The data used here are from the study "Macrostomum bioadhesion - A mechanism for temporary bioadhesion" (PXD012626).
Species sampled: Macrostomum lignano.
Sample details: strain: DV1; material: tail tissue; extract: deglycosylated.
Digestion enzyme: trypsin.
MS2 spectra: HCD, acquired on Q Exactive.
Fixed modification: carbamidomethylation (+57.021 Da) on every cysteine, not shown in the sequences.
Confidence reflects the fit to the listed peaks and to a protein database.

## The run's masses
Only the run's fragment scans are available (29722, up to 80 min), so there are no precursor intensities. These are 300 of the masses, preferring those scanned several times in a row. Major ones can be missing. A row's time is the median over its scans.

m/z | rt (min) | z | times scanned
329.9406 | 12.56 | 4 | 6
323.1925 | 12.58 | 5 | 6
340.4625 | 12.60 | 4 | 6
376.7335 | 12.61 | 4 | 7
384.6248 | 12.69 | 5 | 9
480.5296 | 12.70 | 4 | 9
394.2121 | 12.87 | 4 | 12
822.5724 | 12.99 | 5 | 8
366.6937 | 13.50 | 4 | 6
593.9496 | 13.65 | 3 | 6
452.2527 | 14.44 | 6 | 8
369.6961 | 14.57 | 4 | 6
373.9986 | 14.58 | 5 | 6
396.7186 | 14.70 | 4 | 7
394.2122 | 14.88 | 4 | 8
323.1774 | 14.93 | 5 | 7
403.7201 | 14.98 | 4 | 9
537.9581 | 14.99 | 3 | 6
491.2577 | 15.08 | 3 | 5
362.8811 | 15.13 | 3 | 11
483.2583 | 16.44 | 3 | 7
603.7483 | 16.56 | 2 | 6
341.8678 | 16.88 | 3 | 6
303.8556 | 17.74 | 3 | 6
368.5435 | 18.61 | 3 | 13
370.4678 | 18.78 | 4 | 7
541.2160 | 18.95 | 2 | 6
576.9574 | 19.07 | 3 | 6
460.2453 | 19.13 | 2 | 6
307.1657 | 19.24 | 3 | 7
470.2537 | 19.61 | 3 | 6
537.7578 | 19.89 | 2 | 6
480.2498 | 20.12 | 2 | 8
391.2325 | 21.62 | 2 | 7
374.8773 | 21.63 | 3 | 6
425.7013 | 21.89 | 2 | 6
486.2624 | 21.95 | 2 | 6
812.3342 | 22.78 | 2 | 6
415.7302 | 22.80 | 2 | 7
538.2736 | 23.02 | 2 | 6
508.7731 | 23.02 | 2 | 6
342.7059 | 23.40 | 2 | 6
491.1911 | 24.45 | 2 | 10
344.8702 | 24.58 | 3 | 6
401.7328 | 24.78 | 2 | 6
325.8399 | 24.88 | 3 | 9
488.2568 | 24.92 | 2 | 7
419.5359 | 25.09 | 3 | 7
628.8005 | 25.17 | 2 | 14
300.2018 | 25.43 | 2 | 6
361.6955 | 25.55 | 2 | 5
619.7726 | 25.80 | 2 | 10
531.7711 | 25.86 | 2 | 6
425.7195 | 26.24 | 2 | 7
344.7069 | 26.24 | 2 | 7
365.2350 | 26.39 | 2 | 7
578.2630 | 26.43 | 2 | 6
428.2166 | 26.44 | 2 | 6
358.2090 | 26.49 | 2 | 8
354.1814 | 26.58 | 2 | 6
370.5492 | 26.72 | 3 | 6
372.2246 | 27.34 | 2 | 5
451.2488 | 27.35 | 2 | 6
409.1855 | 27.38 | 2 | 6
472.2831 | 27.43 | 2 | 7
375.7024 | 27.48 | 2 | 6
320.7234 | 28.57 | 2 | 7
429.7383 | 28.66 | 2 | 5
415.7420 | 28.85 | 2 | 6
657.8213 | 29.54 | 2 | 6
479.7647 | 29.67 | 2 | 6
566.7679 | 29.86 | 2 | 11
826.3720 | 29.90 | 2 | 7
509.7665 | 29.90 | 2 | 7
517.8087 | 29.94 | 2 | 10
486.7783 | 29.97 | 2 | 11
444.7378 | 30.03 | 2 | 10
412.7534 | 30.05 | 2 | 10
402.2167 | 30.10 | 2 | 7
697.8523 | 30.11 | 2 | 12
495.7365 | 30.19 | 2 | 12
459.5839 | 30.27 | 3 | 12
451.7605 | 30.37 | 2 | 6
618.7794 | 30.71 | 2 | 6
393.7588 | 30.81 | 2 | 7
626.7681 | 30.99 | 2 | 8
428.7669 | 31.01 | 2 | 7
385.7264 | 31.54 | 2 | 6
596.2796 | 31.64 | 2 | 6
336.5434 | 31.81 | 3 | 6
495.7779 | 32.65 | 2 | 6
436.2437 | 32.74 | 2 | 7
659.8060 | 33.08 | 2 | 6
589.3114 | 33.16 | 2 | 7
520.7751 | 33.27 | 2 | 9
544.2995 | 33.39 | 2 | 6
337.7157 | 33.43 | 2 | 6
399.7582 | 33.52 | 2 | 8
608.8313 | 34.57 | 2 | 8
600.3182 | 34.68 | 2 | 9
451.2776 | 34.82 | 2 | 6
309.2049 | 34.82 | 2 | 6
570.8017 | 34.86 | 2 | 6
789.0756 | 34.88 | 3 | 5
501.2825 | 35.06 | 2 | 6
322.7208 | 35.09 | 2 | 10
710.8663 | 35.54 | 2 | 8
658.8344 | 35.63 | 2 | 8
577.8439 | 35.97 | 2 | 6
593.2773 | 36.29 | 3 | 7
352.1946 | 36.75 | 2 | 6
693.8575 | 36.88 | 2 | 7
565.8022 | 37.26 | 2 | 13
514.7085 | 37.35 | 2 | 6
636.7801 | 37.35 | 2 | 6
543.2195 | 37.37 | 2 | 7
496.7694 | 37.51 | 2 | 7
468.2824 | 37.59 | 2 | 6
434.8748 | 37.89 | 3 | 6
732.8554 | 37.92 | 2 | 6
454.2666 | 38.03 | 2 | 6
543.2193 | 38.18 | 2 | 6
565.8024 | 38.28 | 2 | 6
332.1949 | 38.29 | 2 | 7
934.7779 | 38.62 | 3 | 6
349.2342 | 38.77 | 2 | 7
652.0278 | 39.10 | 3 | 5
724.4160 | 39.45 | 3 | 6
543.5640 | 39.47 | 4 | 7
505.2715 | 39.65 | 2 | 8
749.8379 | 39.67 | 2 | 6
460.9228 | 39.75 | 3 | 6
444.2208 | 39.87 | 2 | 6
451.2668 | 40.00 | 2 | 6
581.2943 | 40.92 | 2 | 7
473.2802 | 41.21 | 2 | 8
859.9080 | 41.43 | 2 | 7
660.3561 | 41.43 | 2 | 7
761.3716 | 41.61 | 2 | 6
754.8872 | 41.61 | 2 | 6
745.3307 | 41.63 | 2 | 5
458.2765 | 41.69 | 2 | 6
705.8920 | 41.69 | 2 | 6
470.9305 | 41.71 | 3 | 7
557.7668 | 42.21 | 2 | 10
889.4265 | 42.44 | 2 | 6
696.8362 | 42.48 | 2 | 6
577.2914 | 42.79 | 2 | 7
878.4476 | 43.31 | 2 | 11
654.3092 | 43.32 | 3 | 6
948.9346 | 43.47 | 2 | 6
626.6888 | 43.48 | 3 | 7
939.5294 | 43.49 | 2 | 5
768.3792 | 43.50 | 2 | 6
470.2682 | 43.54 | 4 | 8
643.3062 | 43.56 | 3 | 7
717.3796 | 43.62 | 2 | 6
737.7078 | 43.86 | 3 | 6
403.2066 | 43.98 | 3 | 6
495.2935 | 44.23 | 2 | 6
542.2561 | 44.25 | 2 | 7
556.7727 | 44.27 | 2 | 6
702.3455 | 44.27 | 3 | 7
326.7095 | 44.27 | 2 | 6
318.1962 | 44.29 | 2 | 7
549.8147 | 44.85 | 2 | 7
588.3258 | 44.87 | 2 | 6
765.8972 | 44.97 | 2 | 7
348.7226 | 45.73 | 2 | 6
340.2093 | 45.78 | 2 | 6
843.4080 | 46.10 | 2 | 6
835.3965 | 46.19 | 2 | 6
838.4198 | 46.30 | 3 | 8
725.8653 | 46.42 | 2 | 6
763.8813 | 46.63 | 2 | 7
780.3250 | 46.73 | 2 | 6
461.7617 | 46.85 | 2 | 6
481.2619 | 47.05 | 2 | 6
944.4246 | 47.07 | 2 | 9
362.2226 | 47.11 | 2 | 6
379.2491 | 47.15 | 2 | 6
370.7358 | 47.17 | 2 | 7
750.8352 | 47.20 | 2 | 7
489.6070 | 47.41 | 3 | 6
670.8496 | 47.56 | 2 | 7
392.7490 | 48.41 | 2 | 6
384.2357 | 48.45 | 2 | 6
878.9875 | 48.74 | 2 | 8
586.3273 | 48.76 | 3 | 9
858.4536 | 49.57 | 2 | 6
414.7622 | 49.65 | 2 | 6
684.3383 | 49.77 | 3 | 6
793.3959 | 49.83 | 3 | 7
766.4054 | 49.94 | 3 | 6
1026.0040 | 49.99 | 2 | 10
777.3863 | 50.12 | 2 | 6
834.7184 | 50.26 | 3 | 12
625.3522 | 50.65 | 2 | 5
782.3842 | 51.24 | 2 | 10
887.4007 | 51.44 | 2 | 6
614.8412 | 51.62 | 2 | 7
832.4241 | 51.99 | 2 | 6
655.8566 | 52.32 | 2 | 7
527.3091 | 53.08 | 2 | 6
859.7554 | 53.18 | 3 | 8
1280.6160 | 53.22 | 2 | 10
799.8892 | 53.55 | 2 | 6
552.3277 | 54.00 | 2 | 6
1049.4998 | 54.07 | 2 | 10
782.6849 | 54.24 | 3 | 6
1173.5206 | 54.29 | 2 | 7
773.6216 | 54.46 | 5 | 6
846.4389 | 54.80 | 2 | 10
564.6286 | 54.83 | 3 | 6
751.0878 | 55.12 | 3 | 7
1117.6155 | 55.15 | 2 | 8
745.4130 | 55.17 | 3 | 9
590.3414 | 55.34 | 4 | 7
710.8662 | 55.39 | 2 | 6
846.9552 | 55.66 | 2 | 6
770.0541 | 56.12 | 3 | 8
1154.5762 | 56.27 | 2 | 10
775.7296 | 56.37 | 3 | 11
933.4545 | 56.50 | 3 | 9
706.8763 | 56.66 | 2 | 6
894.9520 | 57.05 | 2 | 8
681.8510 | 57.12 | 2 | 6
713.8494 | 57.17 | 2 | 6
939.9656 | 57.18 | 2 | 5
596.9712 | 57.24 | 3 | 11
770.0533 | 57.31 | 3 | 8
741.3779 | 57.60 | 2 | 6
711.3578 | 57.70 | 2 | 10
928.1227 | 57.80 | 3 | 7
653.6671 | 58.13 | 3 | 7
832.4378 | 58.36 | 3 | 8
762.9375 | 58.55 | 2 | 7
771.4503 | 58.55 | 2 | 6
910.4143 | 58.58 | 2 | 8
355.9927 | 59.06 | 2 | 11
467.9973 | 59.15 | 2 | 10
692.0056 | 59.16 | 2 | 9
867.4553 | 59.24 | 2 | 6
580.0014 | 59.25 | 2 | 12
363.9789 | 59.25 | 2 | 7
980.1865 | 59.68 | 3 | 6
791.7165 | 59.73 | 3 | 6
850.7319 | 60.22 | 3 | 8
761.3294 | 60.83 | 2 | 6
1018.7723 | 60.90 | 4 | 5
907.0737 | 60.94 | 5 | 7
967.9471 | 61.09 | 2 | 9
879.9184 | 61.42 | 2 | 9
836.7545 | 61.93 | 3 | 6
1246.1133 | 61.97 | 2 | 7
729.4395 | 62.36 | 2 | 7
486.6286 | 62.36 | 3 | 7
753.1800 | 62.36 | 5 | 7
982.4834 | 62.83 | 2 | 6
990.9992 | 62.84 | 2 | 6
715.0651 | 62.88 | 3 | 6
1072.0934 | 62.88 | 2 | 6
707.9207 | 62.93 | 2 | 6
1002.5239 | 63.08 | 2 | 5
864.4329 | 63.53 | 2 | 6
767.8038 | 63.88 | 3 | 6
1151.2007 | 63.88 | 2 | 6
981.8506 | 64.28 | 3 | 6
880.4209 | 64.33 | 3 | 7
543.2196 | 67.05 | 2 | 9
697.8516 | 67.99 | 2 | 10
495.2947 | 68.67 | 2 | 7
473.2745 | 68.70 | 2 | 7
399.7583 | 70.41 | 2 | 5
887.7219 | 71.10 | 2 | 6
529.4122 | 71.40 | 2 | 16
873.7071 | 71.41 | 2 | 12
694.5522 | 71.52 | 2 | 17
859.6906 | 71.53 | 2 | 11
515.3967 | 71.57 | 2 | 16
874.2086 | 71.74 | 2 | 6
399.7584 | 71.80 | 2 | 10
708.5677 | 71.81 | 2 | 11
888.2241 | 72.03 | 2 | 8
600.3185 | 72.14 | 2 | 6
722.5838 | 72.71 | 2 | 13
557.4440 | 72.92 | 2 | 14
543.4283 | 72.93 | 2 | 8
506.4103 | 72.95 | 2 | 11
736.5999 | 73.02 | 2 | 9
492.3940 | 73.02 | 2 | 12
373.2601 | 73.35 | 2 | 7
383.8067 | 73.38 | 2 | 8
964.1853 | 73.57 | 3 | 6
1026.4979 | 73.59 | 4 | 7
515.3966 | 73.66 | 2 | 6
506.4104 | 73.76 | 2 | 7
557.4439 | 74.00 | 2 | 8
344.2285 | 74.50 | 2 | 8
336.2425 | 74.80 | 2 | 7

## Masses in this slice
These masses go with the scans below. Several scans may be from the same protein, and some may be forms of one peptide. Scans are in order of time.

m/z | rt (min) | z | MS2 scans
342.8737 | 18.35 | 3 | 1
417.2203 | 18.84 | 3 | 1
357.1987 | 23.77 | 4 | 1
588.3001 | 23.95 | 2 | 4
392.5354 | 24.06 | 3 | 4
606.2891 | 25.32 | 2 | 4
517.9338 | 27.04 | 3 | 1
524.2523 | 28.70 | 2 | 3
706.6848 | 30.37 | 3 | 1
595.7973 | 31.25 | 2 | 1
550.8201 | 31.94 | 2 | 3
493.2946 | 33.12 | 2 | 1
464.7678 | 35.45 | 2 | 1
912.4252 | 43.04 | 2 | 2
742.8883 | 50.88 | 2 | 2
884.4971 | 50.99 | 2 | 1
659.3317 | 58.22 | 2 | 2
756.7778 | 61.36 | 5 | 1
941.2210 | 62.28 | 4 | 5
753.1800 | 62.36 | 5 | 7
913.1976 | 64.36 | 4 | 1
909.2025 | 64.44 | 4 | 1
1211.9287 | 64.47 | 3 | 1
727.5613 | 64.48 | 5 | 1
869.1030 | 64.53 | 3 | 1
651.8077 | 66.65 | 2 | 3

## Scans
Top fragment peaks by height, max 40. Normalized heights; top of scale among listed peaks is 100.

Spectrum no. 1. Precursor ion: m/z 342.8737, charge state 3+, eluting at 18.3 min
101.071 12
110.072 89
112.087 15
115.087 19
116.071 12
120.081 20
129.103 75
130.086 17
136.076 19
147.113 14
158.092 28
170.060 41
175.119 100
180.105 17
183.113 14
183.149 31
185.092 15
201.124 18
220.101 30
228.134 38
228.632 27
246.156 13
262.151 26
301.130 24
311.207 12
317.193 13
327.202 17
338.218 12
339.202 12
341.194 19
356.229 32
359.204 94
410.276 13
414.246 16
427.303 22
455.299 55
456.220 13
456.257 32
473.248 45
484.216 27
Annotated peaks:
y1	175.12
y2	262.15
y3	359.20
y3^2	180.11
y4	473.25
b3	356.23
b4	455.30
y1-17	158.09
y3-18	341.19
y4-17	456.22
b3-18	338.22
b3-17	339.20
a4	427.30
int(VQV)	327.20
imm Q	101.07
imm R-17	112.09
Peptide candidates:
1. KVQVVNPSR (prob. 0.99)
Source protein: E1 ubiquitin-activating enzyme (A0A1I8ICF6)

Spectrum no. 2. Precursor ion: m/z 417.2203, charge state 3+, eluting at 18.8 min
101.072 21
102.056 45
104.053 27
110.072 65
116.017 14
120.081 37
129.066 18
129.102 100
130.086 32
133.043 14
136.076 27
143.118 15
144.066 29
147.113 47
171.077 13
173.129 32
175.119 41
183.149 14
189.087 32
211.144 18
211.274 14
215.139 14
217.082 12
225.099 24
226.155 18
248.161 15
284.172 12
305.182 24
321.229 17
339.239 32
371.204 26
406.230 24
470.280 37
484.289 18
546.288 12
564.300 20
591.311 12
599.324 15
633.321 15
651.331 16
Annotated peaks:
y1	147.11
y2	248.16
y3	305.18
y4	406.23
y6	564.30
y7	651.33
b2	226.16
b3	339.24
b4	470.28
b5	599.32
y1-18	129.10
y1-17	130.09
y6-18	546.29
y7-18	633.32
b3-18	321.23
imm E	102.06
imm M	104.05
Peptide candidates:
1. KPLMESGTTGTK (prob. 0.99)
Source protein: E1 ubiquitin-activating enzyme (A0A1I8ICF6)

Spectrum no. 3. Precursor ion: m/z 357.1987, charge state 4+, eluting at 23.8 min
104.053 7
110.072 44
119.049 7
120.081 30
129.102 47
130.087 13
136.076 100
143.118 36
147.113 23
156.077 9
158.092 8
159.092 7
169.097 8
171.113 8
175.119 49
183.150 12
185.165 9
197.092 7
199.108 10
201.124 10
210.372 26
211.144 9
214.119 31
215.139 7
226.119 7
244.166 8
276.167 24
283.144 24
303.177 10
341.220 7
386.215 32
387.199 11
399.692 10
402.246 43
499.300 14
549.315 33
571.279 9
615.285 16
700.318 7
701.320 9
Annotated peaks:
y1	175.12
y2	276.17
y5	615.29
y1-17	158.09
a2	185.17
imm H	110.07
Peptide candidates:
1. LVDKEIISHDTR (prob. 0.90)
Source protein: cytochrome-b5 reductase (BOX15_Mlig009886g1, A0A267G7S3)

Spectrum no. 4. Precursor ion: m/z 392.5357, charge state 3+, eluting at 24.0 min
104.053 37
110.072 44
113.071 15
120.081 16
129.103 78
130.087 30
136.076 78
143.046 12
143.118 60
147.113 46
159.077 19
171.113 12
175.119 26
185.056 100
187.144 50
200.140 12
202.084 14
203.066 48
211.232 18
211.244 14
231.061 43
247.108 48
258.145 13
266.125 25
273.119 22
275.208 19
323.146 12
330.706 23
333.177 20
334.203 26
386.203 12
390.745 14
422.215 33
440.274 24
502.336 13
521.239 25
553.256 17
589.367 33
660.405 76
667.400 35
Annotated peaks:
y1	147.11
y2	275.21
y4	502.34
y5	589.37
y6	660.41
y6^2	330.71
b2	231.06
y1-18	129.10
y1-17	130.09
a2	203.07
int(ASN)	273.12
int(IASN)	386.20
Peptide candidates:
1. DDDGIASNLKK (prob. 0.99)
Source protein: Dynein light chain (BOX15_Mlig021901g1, A0A267F0U4)

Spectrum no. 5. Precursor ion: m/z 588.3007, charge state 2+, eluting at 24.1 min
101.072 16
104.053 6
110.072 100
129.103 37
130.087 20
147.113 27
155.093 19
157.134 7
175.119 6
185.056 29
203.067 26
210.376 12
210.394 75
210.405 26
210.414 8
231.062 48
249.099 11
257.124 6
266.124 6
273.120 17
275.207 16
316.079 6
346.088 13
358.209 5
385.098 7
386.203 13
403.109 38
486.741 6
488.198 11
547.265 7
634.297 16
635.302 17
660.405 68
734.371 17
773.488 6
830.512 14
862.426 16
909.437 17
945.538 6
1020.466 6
The same neutral mass as scan 4, at another charge and at about the same time. The peaks in common include scan 4's b2, y1, y2 and y6.
Annotated peaks:
y1	147.11
y2	275.21
y6	660.41
y7	773.49
y8	830.51
y9	945.54
b2	231.06
b3	346.09
b4	403.11
y1-18	129.10
y1-17	130.09
b4-18	385.10
a2	203.07
int(ASN)	273.12
int(IASN)	386.20
Peptide candidates:
1. DDDGIASNLKK (prob. 0.99)
Source protein: Dynein light chain (BOX15_Mlig021901g1, A0A267F0U4)

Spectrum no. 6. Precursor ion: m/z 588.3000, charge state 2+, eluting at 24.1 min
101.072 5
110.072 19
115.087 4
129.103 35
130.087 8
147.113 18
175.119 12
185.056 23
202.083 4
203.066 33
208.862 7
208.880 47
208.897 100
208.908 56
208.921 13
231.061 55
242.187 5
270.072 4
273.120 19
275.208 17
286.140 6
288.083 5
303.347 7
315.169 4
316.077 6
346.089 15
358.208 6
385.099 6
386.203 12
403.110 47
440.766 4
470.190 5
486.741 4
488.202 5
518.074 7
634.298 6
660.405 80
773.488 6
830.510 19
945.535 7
The same neutral mass as scan 4, at another charge and at about the same time. Shared peaks include scan 4's b2, y1, y2 and y6.
Annotated peaks:
y1	147.11
y2	275.21
y6	660.41
y7	773.49
y8	830.51
y9	945.54
b2	231.06
b3	346.09
b4	403.11
y1-18	129.10
y1-17	130.09
b4-18	385.10
a2	203.07
int(SN)	202.08
int(LK)	242.19
int(ASN)	273.12
int(DGI)	286.14
int(DDG)	288.08
int(SNL)	315.17
int(IASN)	386.20
Peptide candidates:
1. DDDGIASNLKK (prob. 0.99)
Source protein: Dynein light chain (BOX15_Mlig021901g1, A0A267F0U4)

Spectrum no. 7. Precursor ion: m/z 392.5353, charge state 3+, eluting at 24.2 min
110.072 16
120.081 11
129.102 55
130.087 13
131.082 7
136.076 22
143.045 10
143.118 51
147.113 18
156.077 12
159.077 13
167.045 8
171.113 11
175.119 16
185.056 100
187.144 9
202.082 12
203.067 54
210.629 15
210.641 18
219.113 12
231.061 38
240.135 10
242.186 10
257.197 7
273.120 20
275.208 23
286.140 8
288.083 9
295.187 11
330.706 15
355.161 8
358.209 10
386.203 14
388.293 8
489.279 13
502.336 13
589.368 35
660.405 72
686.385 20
The same precursor as scan 4 and at about the same time. Recurring here: that scan's b2, y1, y2, y4, y5, y6 and y6^2.
Annotated peaks:
y1	147.11
y2	275.21
y3	388.29
y4	502.34
y5	589.37
y5^2	295.19
y6	660.41
y6^2	330.71
b2	231.06
y1-18	129.10
y1-17	130.09
y2-18	257.20
a2	203.07
int(ASN)	273.12
int(DGI)	286.14
int(DDG)	288.08
int(IASN)	386.20
Peptide candidates:
1. DDDGIASNLKK (prob. 0.99)
Source protein: Dynein light chain (BOX15_Mlig021901g1, A0A267F0U4)

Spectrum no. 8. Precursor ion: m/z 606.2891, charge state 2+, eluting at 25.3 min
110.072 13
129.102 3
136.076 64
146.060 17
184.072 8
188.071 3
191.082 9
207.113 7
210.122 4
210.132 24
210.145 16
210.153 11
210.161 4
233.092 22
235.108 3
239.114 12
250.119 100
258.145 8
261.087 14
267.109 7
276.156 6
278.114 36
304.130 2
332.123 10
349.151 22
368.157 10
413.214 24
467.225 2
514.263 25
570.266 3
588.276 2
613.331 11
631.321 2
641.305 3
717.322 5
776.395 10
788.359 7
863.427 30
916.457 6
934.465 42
Annotated peaks:
y2	276.16
y3	413.21
y4	514.26
y5	613.33
y6	776.40
y7	863.43
y8	934.47
b2	278.11
b3	349.15
y1-18	129.10
y2-18	258.15
y8-18	916.46
b2-17	261.09
b3-17	332.12
a2	250.12
int(YA-28)	207.11
int(YA)	235.11
int(TH)	239.11
int(HE)	267.11
int(THE)	368.16
int(VTHE)	467.23
imm H	110.07
imm Y	136.08
Peptide candidates:
1. NYASYVTHEK (prob. 0.99)
Source protein: Dynein light chain (BOX15_Mlig021901g1, A0A267F0U4)

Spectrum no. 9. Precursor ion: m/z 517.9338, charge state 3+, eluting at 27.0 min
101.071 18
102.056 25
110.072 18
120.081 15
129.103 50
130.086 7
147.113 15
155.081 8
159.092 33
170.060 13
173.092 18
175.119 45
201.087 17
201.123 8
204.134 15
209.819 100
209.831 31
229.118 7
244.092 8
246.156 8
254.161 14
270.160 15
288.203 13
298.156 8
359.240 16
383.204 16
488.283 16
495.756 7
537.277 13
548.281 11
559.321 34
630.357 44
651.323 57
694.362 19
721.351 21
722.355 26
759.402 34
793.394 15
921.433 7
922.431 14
Annotated peaks:
y1	175.12
y2	246.16
y3	359.24
y4	488.28
y5	559.32
y6	630.36
y7	759.40
b2	254.16
b3	383.20
b5	537.28
b6	651.32
b7	722.36
b8	793.39
b9	922.43
a7	694.36
int(PG)	155.08
int(AE-28)	173.09
int(AE)	201.09
imm E	102.06
Peptide candidates:
1. RPEPGNAAEAAELAR (prob. 0.99)
Source protein: E1 ubiquitin-activating enzyme (A0A1I8ICF6)

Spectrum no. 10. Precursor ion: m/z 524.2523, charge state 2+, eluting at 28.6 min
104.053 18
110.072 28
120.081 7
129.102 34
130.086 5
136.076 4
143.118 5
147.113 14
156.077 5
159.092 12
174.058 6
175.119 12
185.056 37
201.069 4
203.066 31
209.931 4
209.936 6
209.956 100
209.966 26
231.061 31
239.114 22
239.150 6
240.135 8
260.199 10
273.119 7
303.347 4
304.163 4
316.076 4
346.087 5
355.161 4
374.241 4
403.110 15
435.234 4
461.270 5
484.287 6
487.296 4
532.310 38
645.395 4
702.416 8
Against scan 7, the neutral mass is about 128.09 Da lighter. The peaks in common include scan 7's b2 and y1. Moved by the same mass: that scan's y3 to 260.20 (y2 here), y4 to 374.24 (y3 here), y5 to 461.27 (y4 here), y6 to 532.31 (y5 here).
Annotated peaks:
y1	147.11
y2	260.20
y3	374.24
y4	461.27
y5	532.31
y6	645.40
y7	702.42
b2	231.06
b3	346.09
b4	403.11
y1-18	129.10
y1-17	130.09
a2	203.07
int(ASN)	273.12
Peptide candidates:
1. DDDGIASNLK (prob. 0.99)
Source protein: Dynein light chain (BOX15_Mlig021901g1, A0A267F0U4)

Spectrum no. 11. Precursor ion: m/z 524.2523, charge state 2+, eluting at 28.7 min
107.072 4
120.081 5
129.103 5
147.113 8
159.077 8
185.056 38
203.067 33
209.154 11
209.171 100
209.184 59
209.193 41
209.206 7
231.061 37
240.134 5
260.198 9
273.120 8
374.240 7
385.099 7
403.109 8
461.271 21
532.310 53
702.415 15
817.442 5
The same precursor as scan 10 and at about the same time. The peaks in common include scan 10's b2, b4, y1, y2, y3, y4, y5 and y7.
Annotated peaks:
y1	147.11
y2	260.20
y3	374.24
y4	461.27
y5	532.31
y7	702.42
y8	817.44
b2	231.06
b4	403.11
y1-18	129.10
b4-18	385.10
a2	203.07
int(AS)	159.08
int(ASN)	273.12
Peptide candidates:
1. DDDGIASNLK (prob. 0.99)
Source protein: Dynein light chain (BOX15_Mlig021901g1, A0A267F0U4)

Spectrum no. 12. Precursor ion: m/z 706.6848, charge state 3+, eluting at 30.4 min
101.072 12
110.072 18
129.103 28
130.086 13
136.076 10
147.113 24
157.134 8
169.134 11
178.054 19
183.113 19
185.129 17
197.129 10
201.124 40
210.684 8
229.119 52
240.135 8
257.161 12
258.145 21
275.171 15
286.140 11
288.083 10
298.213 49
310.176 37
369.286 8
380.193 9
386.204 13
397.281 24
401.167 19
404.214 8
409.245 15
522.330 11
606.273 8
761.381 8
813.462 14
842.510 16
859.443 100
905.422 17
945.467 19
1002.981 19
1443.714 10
Annotated peaks:
y1	147.11
y2	275.17
y3	404.21
y5	606.27
y8	905.42
y13^2	761.38
y15^2	859.44
y17^2	945.47
y18^2	1002.98
b2	229.12
b3	286.14
b4	401.17
y1-18	129.10
y1-17	130.09
y2-18	257.16
y3-18	386.20
a2	201.12
a3	258.15
int(PV-28)	169.13
int(PV)	197.13
int(DGD)	288.08
imm Q	101.07
imm Y	136.08
Peptide candidates:
1. IDGDPVVRPYTPTTSDEQK (prob. 0.99)
Source protein: cytochrome-b5 reductase (BOX15_Mlig009886g1, A0A267G7S3)

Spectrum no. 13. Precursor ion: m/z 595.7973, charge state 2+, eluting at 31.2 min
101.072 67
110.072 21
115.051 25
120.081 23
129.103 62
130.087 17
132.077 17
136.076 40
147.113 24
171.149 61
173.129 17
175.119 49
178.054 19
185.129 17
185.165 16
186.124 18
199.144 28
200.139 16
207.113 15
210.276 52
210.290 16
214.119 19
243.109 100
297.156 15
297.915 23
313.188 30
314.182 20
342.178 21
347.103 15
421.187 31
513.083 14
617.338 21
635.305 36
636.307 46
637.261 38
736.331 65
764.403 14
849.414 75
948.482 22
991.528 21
Annotated peaks:
y1	175.12
y3	421.19
y5	637.26
y6	736.33
y7	849.41
y8	948.48
b2	115.05
b3	243.11
b4	342.18
a4	314.18
imm Q	101.07
Peptide candidates:
1. GGQVIVTDMDR (prob. 0.99)
Source protein: E1 ubiquitin-activating enzyme (A0A1I8ICF6)

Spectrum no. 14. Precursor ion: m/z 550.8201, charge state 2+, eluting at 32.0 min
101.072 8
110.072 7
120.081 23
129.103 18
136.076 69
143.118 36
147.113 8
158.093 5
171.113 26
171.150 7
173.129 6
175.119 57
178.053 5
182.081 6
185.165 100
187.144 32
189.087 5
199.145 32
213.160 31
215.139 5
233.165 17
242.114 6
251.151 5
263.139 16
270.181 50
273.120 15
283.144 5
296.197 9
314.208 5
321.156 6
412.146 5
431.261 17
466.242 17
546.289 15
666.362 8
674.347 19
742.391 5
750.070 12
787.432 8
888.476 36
Annotated peaks:
y1	147.11
y4	431.26
y5	546.29
y6	674.35
y7	787.43
y8	888.48
b2	213.16
b3	314.21
y1-18	129.10
b3-18	296.20
a2	185.17
imm Q	101.07
Peptide candidates:
1. LVTLQDANVK (prob. 0.98)
Source protein: cytochrome-b5 reductase (BOX15_Mlig009886g1, A0A267G7S3)

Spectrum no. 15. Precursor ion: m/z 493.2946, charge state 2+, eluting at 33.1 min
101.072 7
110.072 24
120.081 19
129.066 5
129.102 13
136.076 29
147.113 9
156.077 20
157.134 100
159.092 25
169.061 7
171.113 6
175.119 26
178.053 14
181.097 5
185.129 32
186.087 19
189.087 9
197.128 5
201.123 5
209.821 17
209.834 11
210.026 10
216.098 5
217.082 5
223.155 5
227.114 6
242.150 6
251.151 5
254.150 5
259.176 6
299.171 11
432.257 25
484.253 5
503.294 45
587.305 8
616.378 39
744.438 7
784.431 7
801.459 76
Annotated peaks:
y1	175.12
y4	432.26
y5	503.29
y6	616.38
y7	744.44
y8	801.46
b2	185.13
b3	242.15
y8-17	784.43
a2	157.13
int(AG)	129.07
int(IG)	171.11
int(GQ)	186.09
int(SI)	201.12
int(AGS)	216.10
int(IGQ)	299.17
imm Q	101.07
Peptide candidates:
1. AIGQLAGSIR (prob. 0.99)
Source protein: E1 ubiquitin-activating enzyme (A0A1I8ICF6)

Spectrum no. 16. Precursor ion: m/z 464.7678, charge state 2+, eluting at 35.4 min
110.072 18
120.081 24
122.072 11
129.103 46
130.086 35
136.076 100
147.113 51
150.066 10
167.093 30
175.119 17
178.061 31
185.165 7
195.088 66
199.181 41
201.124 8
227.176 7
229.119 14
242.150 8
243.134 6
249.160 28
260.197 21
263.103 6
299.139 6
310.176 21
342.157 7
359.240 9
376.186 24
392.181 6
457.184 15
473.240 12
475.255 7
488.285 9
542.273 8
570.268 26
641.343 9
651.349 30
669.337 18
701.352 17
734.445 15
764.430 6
Annotated peaks:
y1	147.11
y2	260.20
y6	734.45
b2	195.09
b3	342.16
b4	457.18
b5	570.27
b6	669.34
y1-18	129.10
y1-17	130.09
a2	167.09
a5	542.27
a6	641.34
int(FDL)	376.19
int(FDLV)	475.26
imm H	110.07
imm F	120.08
Peptide candidates:
1. GHFDLVIK (prob. 0.99)
Source protein: cytochrome-b5 reductase (BOX15_Mlig009886g1, A0A267G7S3)

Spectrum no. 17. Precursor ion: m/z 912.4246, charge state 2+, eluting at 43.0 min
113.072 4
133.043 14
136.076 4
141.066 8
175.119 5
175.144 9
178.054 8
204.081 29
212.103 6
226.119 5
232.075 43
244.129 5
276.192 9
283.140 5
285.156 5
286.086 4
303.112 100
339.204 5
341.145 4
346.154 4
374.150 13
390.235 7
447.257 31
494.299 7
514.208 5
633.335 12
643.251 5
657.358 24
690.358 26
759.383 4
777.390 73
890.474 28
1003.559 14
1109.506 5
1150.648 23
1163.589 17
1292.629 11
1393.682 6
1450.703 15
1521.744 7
Annotated peaks: none made
Peptide candidates: no peptide assigned

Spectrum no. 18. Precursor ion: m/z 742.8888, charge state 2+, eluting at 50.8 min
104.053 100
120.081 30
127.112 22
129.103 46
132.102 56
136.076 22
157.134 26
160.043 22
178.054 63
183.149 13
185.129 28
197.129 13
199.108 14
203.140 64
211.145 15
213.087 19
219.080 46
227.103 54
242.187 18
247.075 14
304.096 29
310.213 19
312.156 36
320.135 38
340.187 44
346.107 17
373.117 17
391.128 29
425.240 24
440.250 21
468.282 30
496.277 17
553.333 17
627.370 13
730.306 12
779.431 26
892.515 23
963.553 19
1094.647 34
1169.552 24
Annotated peaks:
y1	132.10
y2	203.14
y6	627.37
y10	1094.65
b3	304.10
b4	391.13
b7	730.31
b11	1169.55
y2-18	185.13
b4-18	373.12
int(PDV)	312.16
int(PEL)	340.19
int(PDVL)	425.24
int(KPDV)	440.25
int(PELK)	468.28
int(PDVLA)	496.28
imm M	104.05
Peptide candidates:
1. GDMSPELKPDVLAL (prob. 0.99)
Source protein: Dynein light chain (BOX15_Mlig021901g1, A0A267F0U4)

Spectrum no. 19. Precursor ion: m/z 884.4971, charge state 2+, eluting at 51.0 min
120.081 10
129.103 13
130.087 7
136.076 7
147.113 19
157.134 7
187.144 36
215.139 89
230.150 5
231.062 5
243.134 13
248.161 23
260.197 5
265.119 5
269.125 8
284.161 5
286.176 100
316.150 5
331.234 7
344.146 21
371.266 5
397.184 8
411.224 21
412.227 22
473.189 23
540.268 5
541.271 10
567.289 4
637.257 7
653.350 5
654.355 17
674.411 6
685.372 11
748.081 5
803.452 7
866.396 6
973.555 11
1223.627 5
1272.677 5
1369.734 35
Annotated peaks:
y1	147.11
y2	260.20
y3	331.23
y6	674.41
y7	803.45
y9	973.56
y12	1272.68
y13	1369.73
y13^2	685.37
b2	215.14
b3	286.18
y1-18	129.10
y1-17	130.09
a2	187.14
int(IE)	243.13
int(PGN)	269.13
int(PGNQ)	397.18
int(PGNQGI)	567.29
Peptide candidates:
1. TLALPGNQGIETLEAIK (prob. 0.99)
Source protein: E1 ubiquitin-activating enzyme (A0A1I8ICF6)

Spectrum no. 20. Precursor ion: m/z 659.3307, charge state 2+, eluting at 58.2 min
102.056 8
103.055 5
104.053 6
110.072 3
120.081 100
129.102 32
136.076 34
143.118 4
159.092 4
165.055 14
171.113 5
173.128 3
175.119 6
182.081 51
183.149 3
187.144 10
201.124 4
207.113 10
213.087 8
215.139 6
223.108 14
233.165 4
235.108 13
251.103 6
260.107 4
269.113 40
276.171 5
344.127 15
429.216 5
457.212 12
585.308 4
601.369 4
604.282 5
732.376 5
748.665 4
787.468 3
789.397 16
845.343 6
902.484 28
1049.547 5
Annotated peaks:
y1	182.08
y2	269.11
b2	171.11
b7	789.40
b8	902.48
b9	1049.55
y2-18	251.10
a2	143.12
int(FS-28)	207.11
int(PD)	213.09
int(FS)	235.11
int(FK)	276.17
int(PDM)	344.13
int(PDML)	457.21
int(PDMLF)	604.28
imm M	104.05
imm F	120.08
imm Y	136.08
Peptide candidates:
1. LGFKPDMLFSY (prob. 0.99)
Source protein: cytochrome-b5 reductase (BOX15_Mlig009886g1, A0A267G7S3)

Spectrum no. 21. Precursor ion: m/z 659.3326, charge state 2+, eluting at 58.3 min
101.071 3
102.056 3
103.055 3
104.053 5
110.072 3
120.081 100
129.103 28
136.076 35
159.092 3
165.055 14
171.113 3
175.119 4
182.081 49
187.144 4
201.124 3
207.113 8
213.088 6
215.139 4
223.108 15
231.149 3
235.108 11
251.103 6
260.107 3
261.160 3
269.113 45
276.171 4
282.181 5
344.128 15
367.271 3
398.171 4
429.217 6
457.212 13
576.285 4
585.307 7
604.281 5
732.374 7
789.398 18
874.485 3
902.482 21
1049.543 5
Same precursor as scan 20 and at about the same time. The peaks in common include scan 20's b2, b7, b8, b9, y1 and y2.
Annotated peaks:
y1	182.08
y2	269.11
b2	171.11
b7	789.40
b8	902.48
b9	1049.54
y2-18	251.10
y3-18	398.17
a8	874.49
int(FS-28)	207.11
int(PD)	213.09
int(FS)	235.11
int(LF)	261.16
int(FK)	276.17
int(PDM)	344.13
int(PDML)	457.21
int(PDMLF)	604.28
imm M	104.05
imm F	120.08
imm Y	136.08
Peptide candidates:
1. LGFKPDMLFSY (prob. 0.99)
Source protein: cytochrome-b5 reductase (BOX15_Mlig009886g1, A0A267G7S3)

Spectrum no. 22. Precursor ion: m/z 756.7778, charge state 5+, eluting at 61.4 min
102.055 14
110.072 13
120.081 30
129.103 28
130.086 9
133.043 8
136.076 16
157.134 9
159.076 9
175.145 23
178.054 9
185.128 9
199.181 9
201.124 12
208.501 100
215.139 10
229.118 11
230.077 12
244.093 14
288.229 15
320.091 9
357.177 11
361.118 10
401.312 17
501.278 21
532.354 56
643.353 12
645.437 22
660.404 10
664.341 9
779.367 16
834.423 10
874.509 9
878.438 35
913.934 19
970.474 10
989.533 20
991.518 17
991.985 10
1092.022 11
Annotated peaks:
y6	660.40
y16^2	913.93
y17^2	970.47
b3	320.09
y1-18	129.10
y1-17	130.09
imm E	102.06
imm C(cam)	133.04
imm Y	136.08
Peptide candidates:
1. GDM[+15.9949]SPELKPDVLALINEICAEYKDDDGIASNLKK selected as M+2 (prob. 0.50)
2. GDM[+15.9949]SPELKPDVLALIN[+0.9840]EICAEYKDDDGIASNLKK selected as M+1 (prob. 0.05)
Source protein: Dynein light chain (BOX15_Mlig021901g1, A0A267F0U4), if the peptide is right

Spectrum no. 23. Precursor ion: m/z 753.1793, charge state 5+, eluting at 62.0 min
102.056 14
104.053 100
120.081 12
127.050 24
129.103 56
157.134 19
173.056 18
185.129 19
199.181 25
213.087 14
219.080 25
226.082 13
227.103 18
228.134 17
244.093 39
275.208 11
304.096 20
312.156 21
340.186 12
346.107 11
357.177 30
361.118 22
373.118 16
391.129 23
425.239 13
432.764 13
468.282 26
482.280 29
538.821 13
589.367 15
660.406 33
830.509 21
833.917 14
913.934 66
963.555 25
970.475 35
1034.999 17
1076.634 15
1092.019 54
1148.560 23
Against scan 5, this peptide measures about 2586.27 Da heavier. Recurring here: scan 5's y2, y6 and y8.
Annotated peaks:
y2	275.21
y5	589.37
y6	660.41
y8	830.51
y15^2	833.92
y16^2	913.93
y17^2	970.48
y18^2	1035.00
y19^2	1092.02
b2	173.06
b3	304.10
b4	391.13
b21^2	1148.56
y1-18	129.10
b4-18	373.12
int(LA-28)	157.13
int(LA)	185.13
int(PD)	213.09
int(MS)	219.08
int(NE-18)	226.08
int(PE)	227.10
int(IN)	228.13
int(NE)	244.09
int(PDV)	312.16
int(PEL)	340.19
int(INE)	357.18
int(CAE)	361.12
int(PDVL)	425.24
int(PELK)	468.28
imm E	102.06
imm M	104.05
Peptide candidates:
1. GDMSPELKPDVLALINEICAEYKDDDGIASNLKK (prob. 0.90)
Source protein: Dynein light chain (BOX15_Mlig021901g1, A0A267F0U4)

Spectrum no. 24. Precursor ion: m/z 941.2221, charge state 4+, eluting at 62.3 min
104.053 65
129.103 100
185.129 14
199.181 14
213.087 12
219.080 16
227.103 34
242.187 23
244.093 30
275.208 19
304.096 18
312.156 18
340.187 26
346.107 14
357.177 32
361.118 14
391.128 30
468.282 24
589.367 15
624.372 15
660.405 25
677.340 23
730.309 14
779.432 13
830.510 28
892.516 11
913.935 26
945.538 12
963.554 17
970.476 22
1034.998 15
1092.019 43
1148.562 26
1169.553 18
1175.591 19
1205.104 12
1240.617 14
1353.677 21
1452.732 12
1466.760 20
Same neutral mass as scan 23, in a different charge state and at about the same time. The peaks in common include scan 23's y2, y5, y6, y8, y16^2, y17^2, y18^2 and y19^2.
Annotated peaks:
y2	275.21
y5	589.37
y6	660.41
y8	830.51
y9	945.54
y11	1175.59
y16^2	913.94
y17^2	970.48
y18^2	1035.00
y19^2	1092.02
y21^2	1205.10
y22^2	1240.62
y26^2	1452.73
b3	304.10
b4	391.13
b7	730.31
b11	1169.55
b13	1353.68
b13^2	677.34
b14	1466.76
b21^2	1148.56
y1-18	129.10
int(LA)	185.13
int(PD)	213.09
int(MS)	219.08
int(PE)	227.10
int(LK)	242.19
int(NE)	244.09
int(PDV)	312.16
int(PEL)	340.19
int(INE)	357.18
int(CAE)	361.12
int(PELK)	468.28
imm M	104.05
Peptide candidates:
1. GDMSPELKPDVLALINEICAEYKDDDGIASNLKK (prob. 0.99)
Source protein: Dynein light chain (BOX15_Mlig021901g1, A0A267F0U4)

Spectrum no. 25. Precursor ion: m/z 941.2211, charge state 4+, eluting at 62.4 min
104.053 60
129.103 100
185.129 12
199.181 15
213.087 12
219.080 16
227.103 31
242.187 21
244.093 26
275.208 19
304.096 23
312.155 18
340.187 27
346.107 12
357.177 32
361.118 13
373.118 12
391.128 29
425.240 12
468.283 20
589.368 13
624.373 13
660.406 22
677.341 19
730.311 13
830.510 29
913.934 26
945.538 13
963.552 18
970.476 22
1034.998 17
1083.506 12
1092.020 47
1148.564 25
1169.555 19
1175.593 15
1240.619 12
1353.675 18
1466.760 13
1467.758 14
Same precursor as scan 24 and at about the same time. The peaks in common include that scan's y8, y9, y11, y16^2, y17^2, y18^2, y19^2 and y22^2.
Annotated peaks:
y2	275.21
y5	589.37
y6	660.41
y8	830.51
y9	945.54
y11	1175.59
y16^2	913.93
y17^2	970.48
y18^2	1035.00
y19^2	1092.02
y22^2	1240.62
b3	304.10
b4	391.13
b7	730.31
b11	1169.56
b13	1353.68
b13^2	677.34
b14	1466.76
b21^2	1148.56
y1-18	129.10
y19-17^2	1083.51
b4-18	373.12
int(LA)	185.13
int(PD)	213.09
int(MS)	219.08
int(PE)	227.10
int(LK)	242.19
int(NE)	244.09
int(PDV)	312.16
int(PEL)	340.19
int(INE)	357.18
int(CAE)	361.12
int(PDVL)	425.24
int(PELK)	468.28
imm M	104.05
b14 M+1	1467.76
Peptide candidates:
1. GDMSPELKPDVLALINEICAEYKDDDGIASNLKK (prob. 0.99)
Source protein: Dynein light chain (BOX15_Mlig021901g1, A0A267F0U4)

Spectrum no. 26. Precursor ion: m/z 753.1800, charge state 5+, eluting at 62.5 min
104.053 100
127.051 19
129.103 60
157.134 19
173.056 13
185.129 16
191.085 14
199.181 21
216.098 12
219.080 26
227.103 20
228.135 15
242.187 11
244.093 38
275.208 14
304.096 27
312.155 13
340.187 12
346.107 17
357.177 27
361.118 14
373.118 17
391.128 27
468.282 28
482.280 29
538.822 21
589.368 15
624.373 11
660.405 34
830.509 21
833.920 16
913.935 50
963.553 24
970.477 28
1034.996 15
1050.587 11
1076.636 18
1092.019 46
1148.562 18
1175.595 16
The same precursor as scan 23. Shared peaks include that scan's y5, y6, y8, y15^2, y16^2, y17^2, y18^2 and y19^2.
Annotated peaks:
y2	275.21
y5	589.37
y6	660.41
y8	830.51
y11	1175.60
y15^2	833.92
y16^2	913.94
y17^2	970.48
y18^2	1035.00
y19^2	1092.02
b2	173.06
b3	304.10
b4	391.13
b21^2	1148.56
y1-18	129.10
b4-18	373.12
int(LA-28)	157.13
int(LA)	185.13
int(MS-28)	191.09
int(NE-28)	216.10
int(MS)	219.08
int(PE)	227.10
int(IN)	228.14
int(LK)	242.19
int(NE)	244.09
int(PDV)	312.16
int(PEL)	340.19
int(INE)	357.18
int(CAE)	361.12
int(PELK)	468.28
imm M	104.05
Peptide candidates:
1. GDMSPELKPDVLALINEICAEYKDDDGIASNLKK (prob. 0.90)
Source protein: Dynein light chain (BOX15_Mlig021901g1, A0A267F0U4)

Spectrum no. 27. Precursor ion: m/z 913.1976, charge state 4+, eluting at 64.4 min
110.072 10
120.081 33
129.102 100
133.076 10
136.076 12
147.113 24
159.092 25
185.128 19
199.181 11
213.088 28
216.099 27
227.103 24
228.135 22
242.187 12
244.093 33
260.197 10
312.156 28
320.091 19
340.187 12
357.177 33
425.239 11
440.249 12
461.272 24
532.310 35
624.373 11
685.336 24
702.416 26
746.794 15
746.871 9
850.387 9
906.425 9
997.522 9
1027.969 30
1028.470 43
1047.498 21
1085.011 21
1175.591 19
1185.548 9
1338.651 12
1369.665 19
Against scan 10, the neutral mass is about 2602.27 Da heavier. Shared peaks include scan 10's y1, y2, y4, y5 and y7.
Annotated peaks:
y1	147.11
y2	260.20
y4	461.27
y5	532.31
y7	702.42
y10	1047.50
y11	1175.59
y12	1338.65
y16^2	906.43
y18^2	1027.97
b3	320.09
b11	1185.55
b13	1369.67
b13^2	685.34
y1-18	129.10
y2-18	242.19
int(PDV)	312.16
int(PEL)	340.19
int(INE)	357.18
int(PDVL)	425.24
int(KPDV)	440.25
imm Y	136.08
y18^2 M+1	1028.47
Peptide candidates:
1. GDM[+15.9949]SPELKPDVLALINEICAEYKDDDGIASNLK (prob. 0.90)
Source protein: Dynein light chain (BOX15_Mlig021901g1, A0A267F0U4)

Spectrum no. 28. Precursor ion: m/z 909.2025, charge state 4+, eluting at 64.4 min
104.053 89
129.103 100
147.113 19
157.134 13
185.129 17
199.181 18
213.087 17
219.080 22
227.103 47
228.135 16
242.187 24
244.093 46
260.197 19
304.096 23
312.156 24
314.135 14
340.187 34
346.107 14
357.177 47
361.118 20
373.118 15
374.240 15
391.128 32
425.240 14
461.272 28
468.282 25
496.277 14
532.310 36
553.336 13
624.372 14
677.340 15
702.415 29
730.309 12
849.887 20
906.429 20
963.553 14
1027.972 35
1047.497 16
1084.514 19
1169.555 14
Against scan 27, this peptide measures about 15.98 Da lighter. Shared peaks include that scan's y1, y2, y4, y5, y7, y10, y16^2 and y18^2. Shifted by that mass, divided by the ion's charge: that scan's b11 to 1169.56, b13^2 to 677.34.
Annotated peaks:
y1	147.11
y2	260.20
y3	374.24
y4	461.27
y5	532.31
y7	702.42
y10	1047.50
y15^2	849.89
y16^2	906.43
y18^2	1027.97
y19^2	1084.51
b3	304.10
b4	391.13
b7	730.31
b11	1169.56
b13^2	677.34
y1-18	129.10
y2-18	242.19
b4-18	373.12
int(LA-28)	157.13
int(LA)	185.13
int(PD)	213.09
int(MS)	219.08
int(PE)	227.10
int(IN)	228.14
int(NE)	244.09
int(PDV)	312.16
int(SPE)	314.14
int(PEL)	340.19
int(INE)	357.18
int(CAE)	361.12
int(PDVL)	425.24
int(PELK)	468.28
int(PDVLA)	496.28
imm M	104.05
Peptide candidates:
1. GDMSPELKPDVLALINEICAEYKDDDGIASNLK (prob. 0.99)
Source protein: Dynein light chain (BOX15_Mlig021901g1, A0A267F0U4)

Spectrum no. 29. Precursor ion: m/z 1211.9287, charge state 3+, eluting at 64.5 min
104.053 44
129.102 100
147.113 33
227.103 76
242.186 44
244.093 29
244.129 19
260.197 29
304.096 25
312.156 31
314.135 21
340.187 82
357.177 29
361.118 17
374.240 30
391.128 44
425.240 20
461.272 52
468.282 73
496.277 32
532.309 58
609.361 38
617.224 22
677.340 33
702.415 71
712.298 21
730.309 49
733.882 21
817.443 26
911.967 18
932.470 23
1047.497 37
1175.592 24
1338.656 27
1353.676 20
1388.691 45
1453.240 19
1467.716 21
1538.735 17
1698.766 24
Same neutral mass as scan 28, at another charge and at about the same time. Shared peaks include scan 28's b13^2, y1, y2, y3, y4, y5, y7 and y10.
Annotated peaks:
y1	147.11
y2	260.20
y3	374.24
y4	461.27
y5	532.31
y7	702.42
y8	817.44
y9	932.47
y10	1047.50
y11	1175.59
y12	1338.66
y14	1538.74
y15	1698.77
y25^2	1388.69
b3	304.10
b4	391.13
b6	617.22
b7	730.31
b13	1353.68
b13^2	677.34
b14^2	733.88
b17^2	911.97
y1-18	129.10
y2-18	242.19
b7-18	712.30
int(PE)	227.10
int(NE)	244.09
int(KD)	244.13
int(PDV)	312.16
int(SPE)	314.14
int(PEL)	340.19
int(INE)	357.18
int(CAE)	361.12
int(PDVL)	425.24
int(PELK)	468.28
int(PDVLA)	496.28
int(PDVLAL)	609.36
imm M	104.05
Peptide candidates:
1. GDMSPELKPDVLALINEICAEYKDDDGIASNLK (prob. 0.99)
Source protein: Dynein light chain (BOX15_Mlig021901g1, A0A267F0U4)

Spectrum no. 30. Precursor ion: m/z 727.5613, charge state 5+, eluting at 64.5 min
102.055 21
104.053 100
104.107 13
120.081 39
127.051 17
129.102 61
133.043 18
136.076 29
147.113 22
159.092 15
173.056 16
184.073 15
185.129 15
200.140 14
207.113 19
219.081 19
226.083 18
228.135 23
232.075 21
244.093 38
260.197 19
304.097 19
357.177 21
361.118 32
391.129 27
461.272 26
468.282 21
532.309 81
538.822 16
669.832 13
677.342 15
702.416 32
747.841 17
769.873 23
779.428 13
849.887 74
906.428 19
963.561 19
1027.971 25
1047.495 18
Same neutral mass as scan 29, at another charge and at about the same time. Recurring here: that scan's b4, b13^2, y1, y2, y4, y5, y7 and y10.
Annotated peaks:
y1	147.11
y2	260.20
y4	461.27
y5	532.31
y7	702.42
y10	1047.50
y12^2	669.83
y14^2	769.87
y15^2	849.89
y16^2	906.43
y18^2	1027.97
b2	173.06
b3	304.10
b4	391.13
b13^2	677.34
y1-18	129.10
int(LA)	185.13
int(IN-28)	200.14
int(MS)	219.08
int(NE-18)	226.08
int(IN)	228.14
int(CA)	232.08
int(NE)	244.09
int(INE)	357.18
int(CAE)	361.12
int(PELK)	468.28
imm E	102.06
imm M	104.05
imm C(cam)	133.04
imm Y	136.08
Peptide candidates:
1. GDMSPELKPDVLALINEICAEYKDDDGIASNLK (prob. 0.90)
Source protein: Dynein light chain (BOX15_Mlig021901g1, A0A267F0U4)

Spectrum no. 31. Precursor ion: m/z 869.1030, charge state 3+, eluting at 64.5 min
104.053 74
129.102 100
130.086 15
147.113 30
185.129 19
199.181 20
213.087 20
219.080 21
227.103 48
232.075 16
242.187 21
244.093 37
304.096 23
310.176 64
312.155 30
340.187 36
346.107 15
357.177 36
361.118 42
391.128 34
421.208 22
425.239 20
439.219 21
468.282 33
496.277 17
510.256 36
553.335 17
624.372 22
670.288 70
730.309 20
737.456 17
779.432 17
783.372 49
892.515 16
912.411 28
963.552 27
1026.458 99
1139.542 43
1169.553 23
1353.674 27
Compared with scan 29, this peptide measures about 1028.48 Da lighter. Recurring here: that scan's b3, b4, b7, b13 and y1. Shifted by that mass: that scan's y12 to 310.18 (y2 here), y14 to 510.26 (y4 here), y15 to 670.29 (y5 here).
Annotated peaks:
y1	147.11
y2	310.18
y3	439.22
y4	510.26
y5	670.29
y6	783.37
y7	912.41
y8	1026.46
y9	1139.54
b3	304.10
b4	391.13
b7	730.31
b11	1169.55
b13	1353.67
y1-18	129.10
y1-17	130.09
y3-18	421.21
int(LA)	185.13
int(PD)	213.09
int(MS)	219.08
int(PE)	227.10
int(CA)	232.08
int(LK)	242.19
int(NE)	244.09
int(PDV)	312.16
int(PEL)	340.19
int(INE)	357.18
int(CAE)	361.12
int(PDVL)	425.24
int(PELK)	468.28
int(PDVLA)	496.28
imm M	104.05
Peptide candidates:
1. GDMSPELKPDVLALINEICAEYK (prob. 0.99)
Source protein: Dynein light chain (BOX15_Mlig021901g1, A0A267F0U4)

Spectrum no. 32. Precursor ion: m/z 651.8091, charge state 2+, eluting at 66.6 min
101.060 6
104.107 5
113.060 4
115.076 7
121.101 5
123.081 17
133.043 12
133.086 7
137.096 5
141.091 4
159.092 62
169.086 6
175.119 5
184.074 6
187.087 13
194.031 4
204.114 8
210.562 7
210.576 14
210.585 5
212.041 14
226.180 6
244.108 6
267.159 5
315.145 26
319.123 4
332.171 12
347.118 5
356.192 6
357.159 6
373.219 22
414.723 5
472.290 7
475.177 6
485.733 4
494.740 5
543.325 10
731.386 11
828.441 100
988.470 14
Annotated peaks: none made
Peptide candidates: no peptide assigned

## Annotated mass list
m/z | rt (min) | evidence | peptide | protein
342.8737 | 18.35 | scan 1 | KVQVVNPSR | E1 ubiquitin-activating enzyme (A0A1I8ICF6)
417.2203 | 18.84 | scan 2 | KPLMESGTTGTK | E1 ubiquitin-activating enzyme (A0A1I8ICF6)
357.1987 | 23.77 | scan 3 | LVDKEIISHDTR | cytochrome-b5 reductase (A0A267G7S3)
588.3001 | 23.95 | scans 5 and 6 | DDDGIASNLKK | Dynein light chain (A0A267F0U4)
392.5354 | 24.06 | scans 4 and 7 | DDDGIASNLKK | Dynein light chain (A0A267F0U4)
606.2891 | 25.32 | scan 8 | NYASYVTHEK | Dynein light chain (A0A267F0U4)
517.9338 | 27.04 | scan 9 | RPEPGNAAEAAELAR | E1 ubiquitin-activating enzyme (A0A1I8ICF6)
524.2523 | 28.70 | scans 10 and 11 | DDDGIASNLK | Dynein light chain (A0A267F0U4)
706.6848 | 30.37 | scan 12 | IDGDPVVRPYTPTTSDEQK | cytochrome-b5 reductase (A0A267G7S3)
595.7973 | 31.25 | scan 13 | GGQVIVTDMDR | E1 ubiquitin-activating enzyme (A0A1I8ICF6)
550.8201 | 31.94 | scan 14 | LVTLQDANVK | cytochrome-b5 reductase (A0A267G7S3)
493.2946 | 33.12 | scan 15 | AIGQLAGSIR | E1 ubiquitin-activating enzyme (A0A1I8ICF6)
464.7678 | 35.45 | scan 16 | GHFDLVIK | cytochrome-b5 reductase (A0A267G7S3)
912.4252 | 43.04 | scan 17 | no label | -
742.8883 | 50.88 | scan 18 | GDMSPELKPDVLAL | Dynein light chain (A0A267F0U4)
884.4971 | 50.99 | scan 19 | TLALPGNQGIETLEAIK | E1 ubiquitin-activating enzyme (A0A1I8ICF6)
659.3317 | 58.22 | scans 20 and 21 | LGFKPDMLFSY | cytochrome-b5 reductase (A0A267G7S3)
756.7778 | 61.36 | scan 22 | GDM[+15.9949]SPELKPDVLALINEICAEYKDDDGIASNLKK selected as M+2 (uncertain) | Dynein light chain (A0A267F0U4), if the peptide is right
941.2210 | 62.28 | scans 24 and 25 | GDMSPELKPDVLALINEICAEYKDDDGIASNLKK | Dynein light chain (A0A267F0U4)
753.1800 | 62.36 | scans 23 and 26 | GDMSPELKPDVLALINEICAEYKDDDGIASNLKK | Dynein light chain (A0A267F0U4)
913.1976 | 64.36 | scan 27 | GDM[+15.9949]SPELKPDVLALINEICAEYKDDDGIASNLK | Dynein light chain (A0A267F0U4)
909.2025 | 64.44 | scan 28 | GDMSPELKPDVLALINEICAEYKDDDGIASNLK | Dynein light chain (A0A267F0U4)
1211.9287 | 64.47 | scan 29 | GDMSPELKPDVLALINEICAEYKDDDGIASNLK | Dynein light chain (A0A267F0U4)
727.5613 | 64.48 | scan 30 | GDMSPELKPDVLALINEICAEYKDDDGIASNLK | Dynein light chain (A0A267F0U4)
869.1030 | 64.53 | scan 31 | GDMSPELKPDVLALINEICAEYK | Dynein light chain (A0A267F0U4)
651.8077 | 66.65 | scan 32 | no label | -

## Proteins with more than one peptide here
- Scans 1, 2, 9, 13, 15 and 19: 6 peptides of E1 ubiquitin-activating enzyme (A0A1I8ICF6). These scans cover residues 383-391, 464-478, 610-620, 706-717, 789-805 and 900-909 of its 1896 residues.
- Scans 3, 12, 14, 16, 20 and 21: 5 peptides of cytochrome-b5 reductase (BOX15_Mlig009886g1, A0A267G7S3). These scans cover residues 66-75, 80-91, 118-144 and 325-335 of its 335 residues.
- Scans 4, 5, 6, 7, 8, 10, 11, 18, 23, 24, 25, 26, 27, 28, 29, 30 and 31: 7 peptides of Dynein light chain (BOX15_Mlig021901g1, A0A267F0U4). These scans cover residues 32-65 and 82-91 of its 111 residues. Scan 22 may belong here too.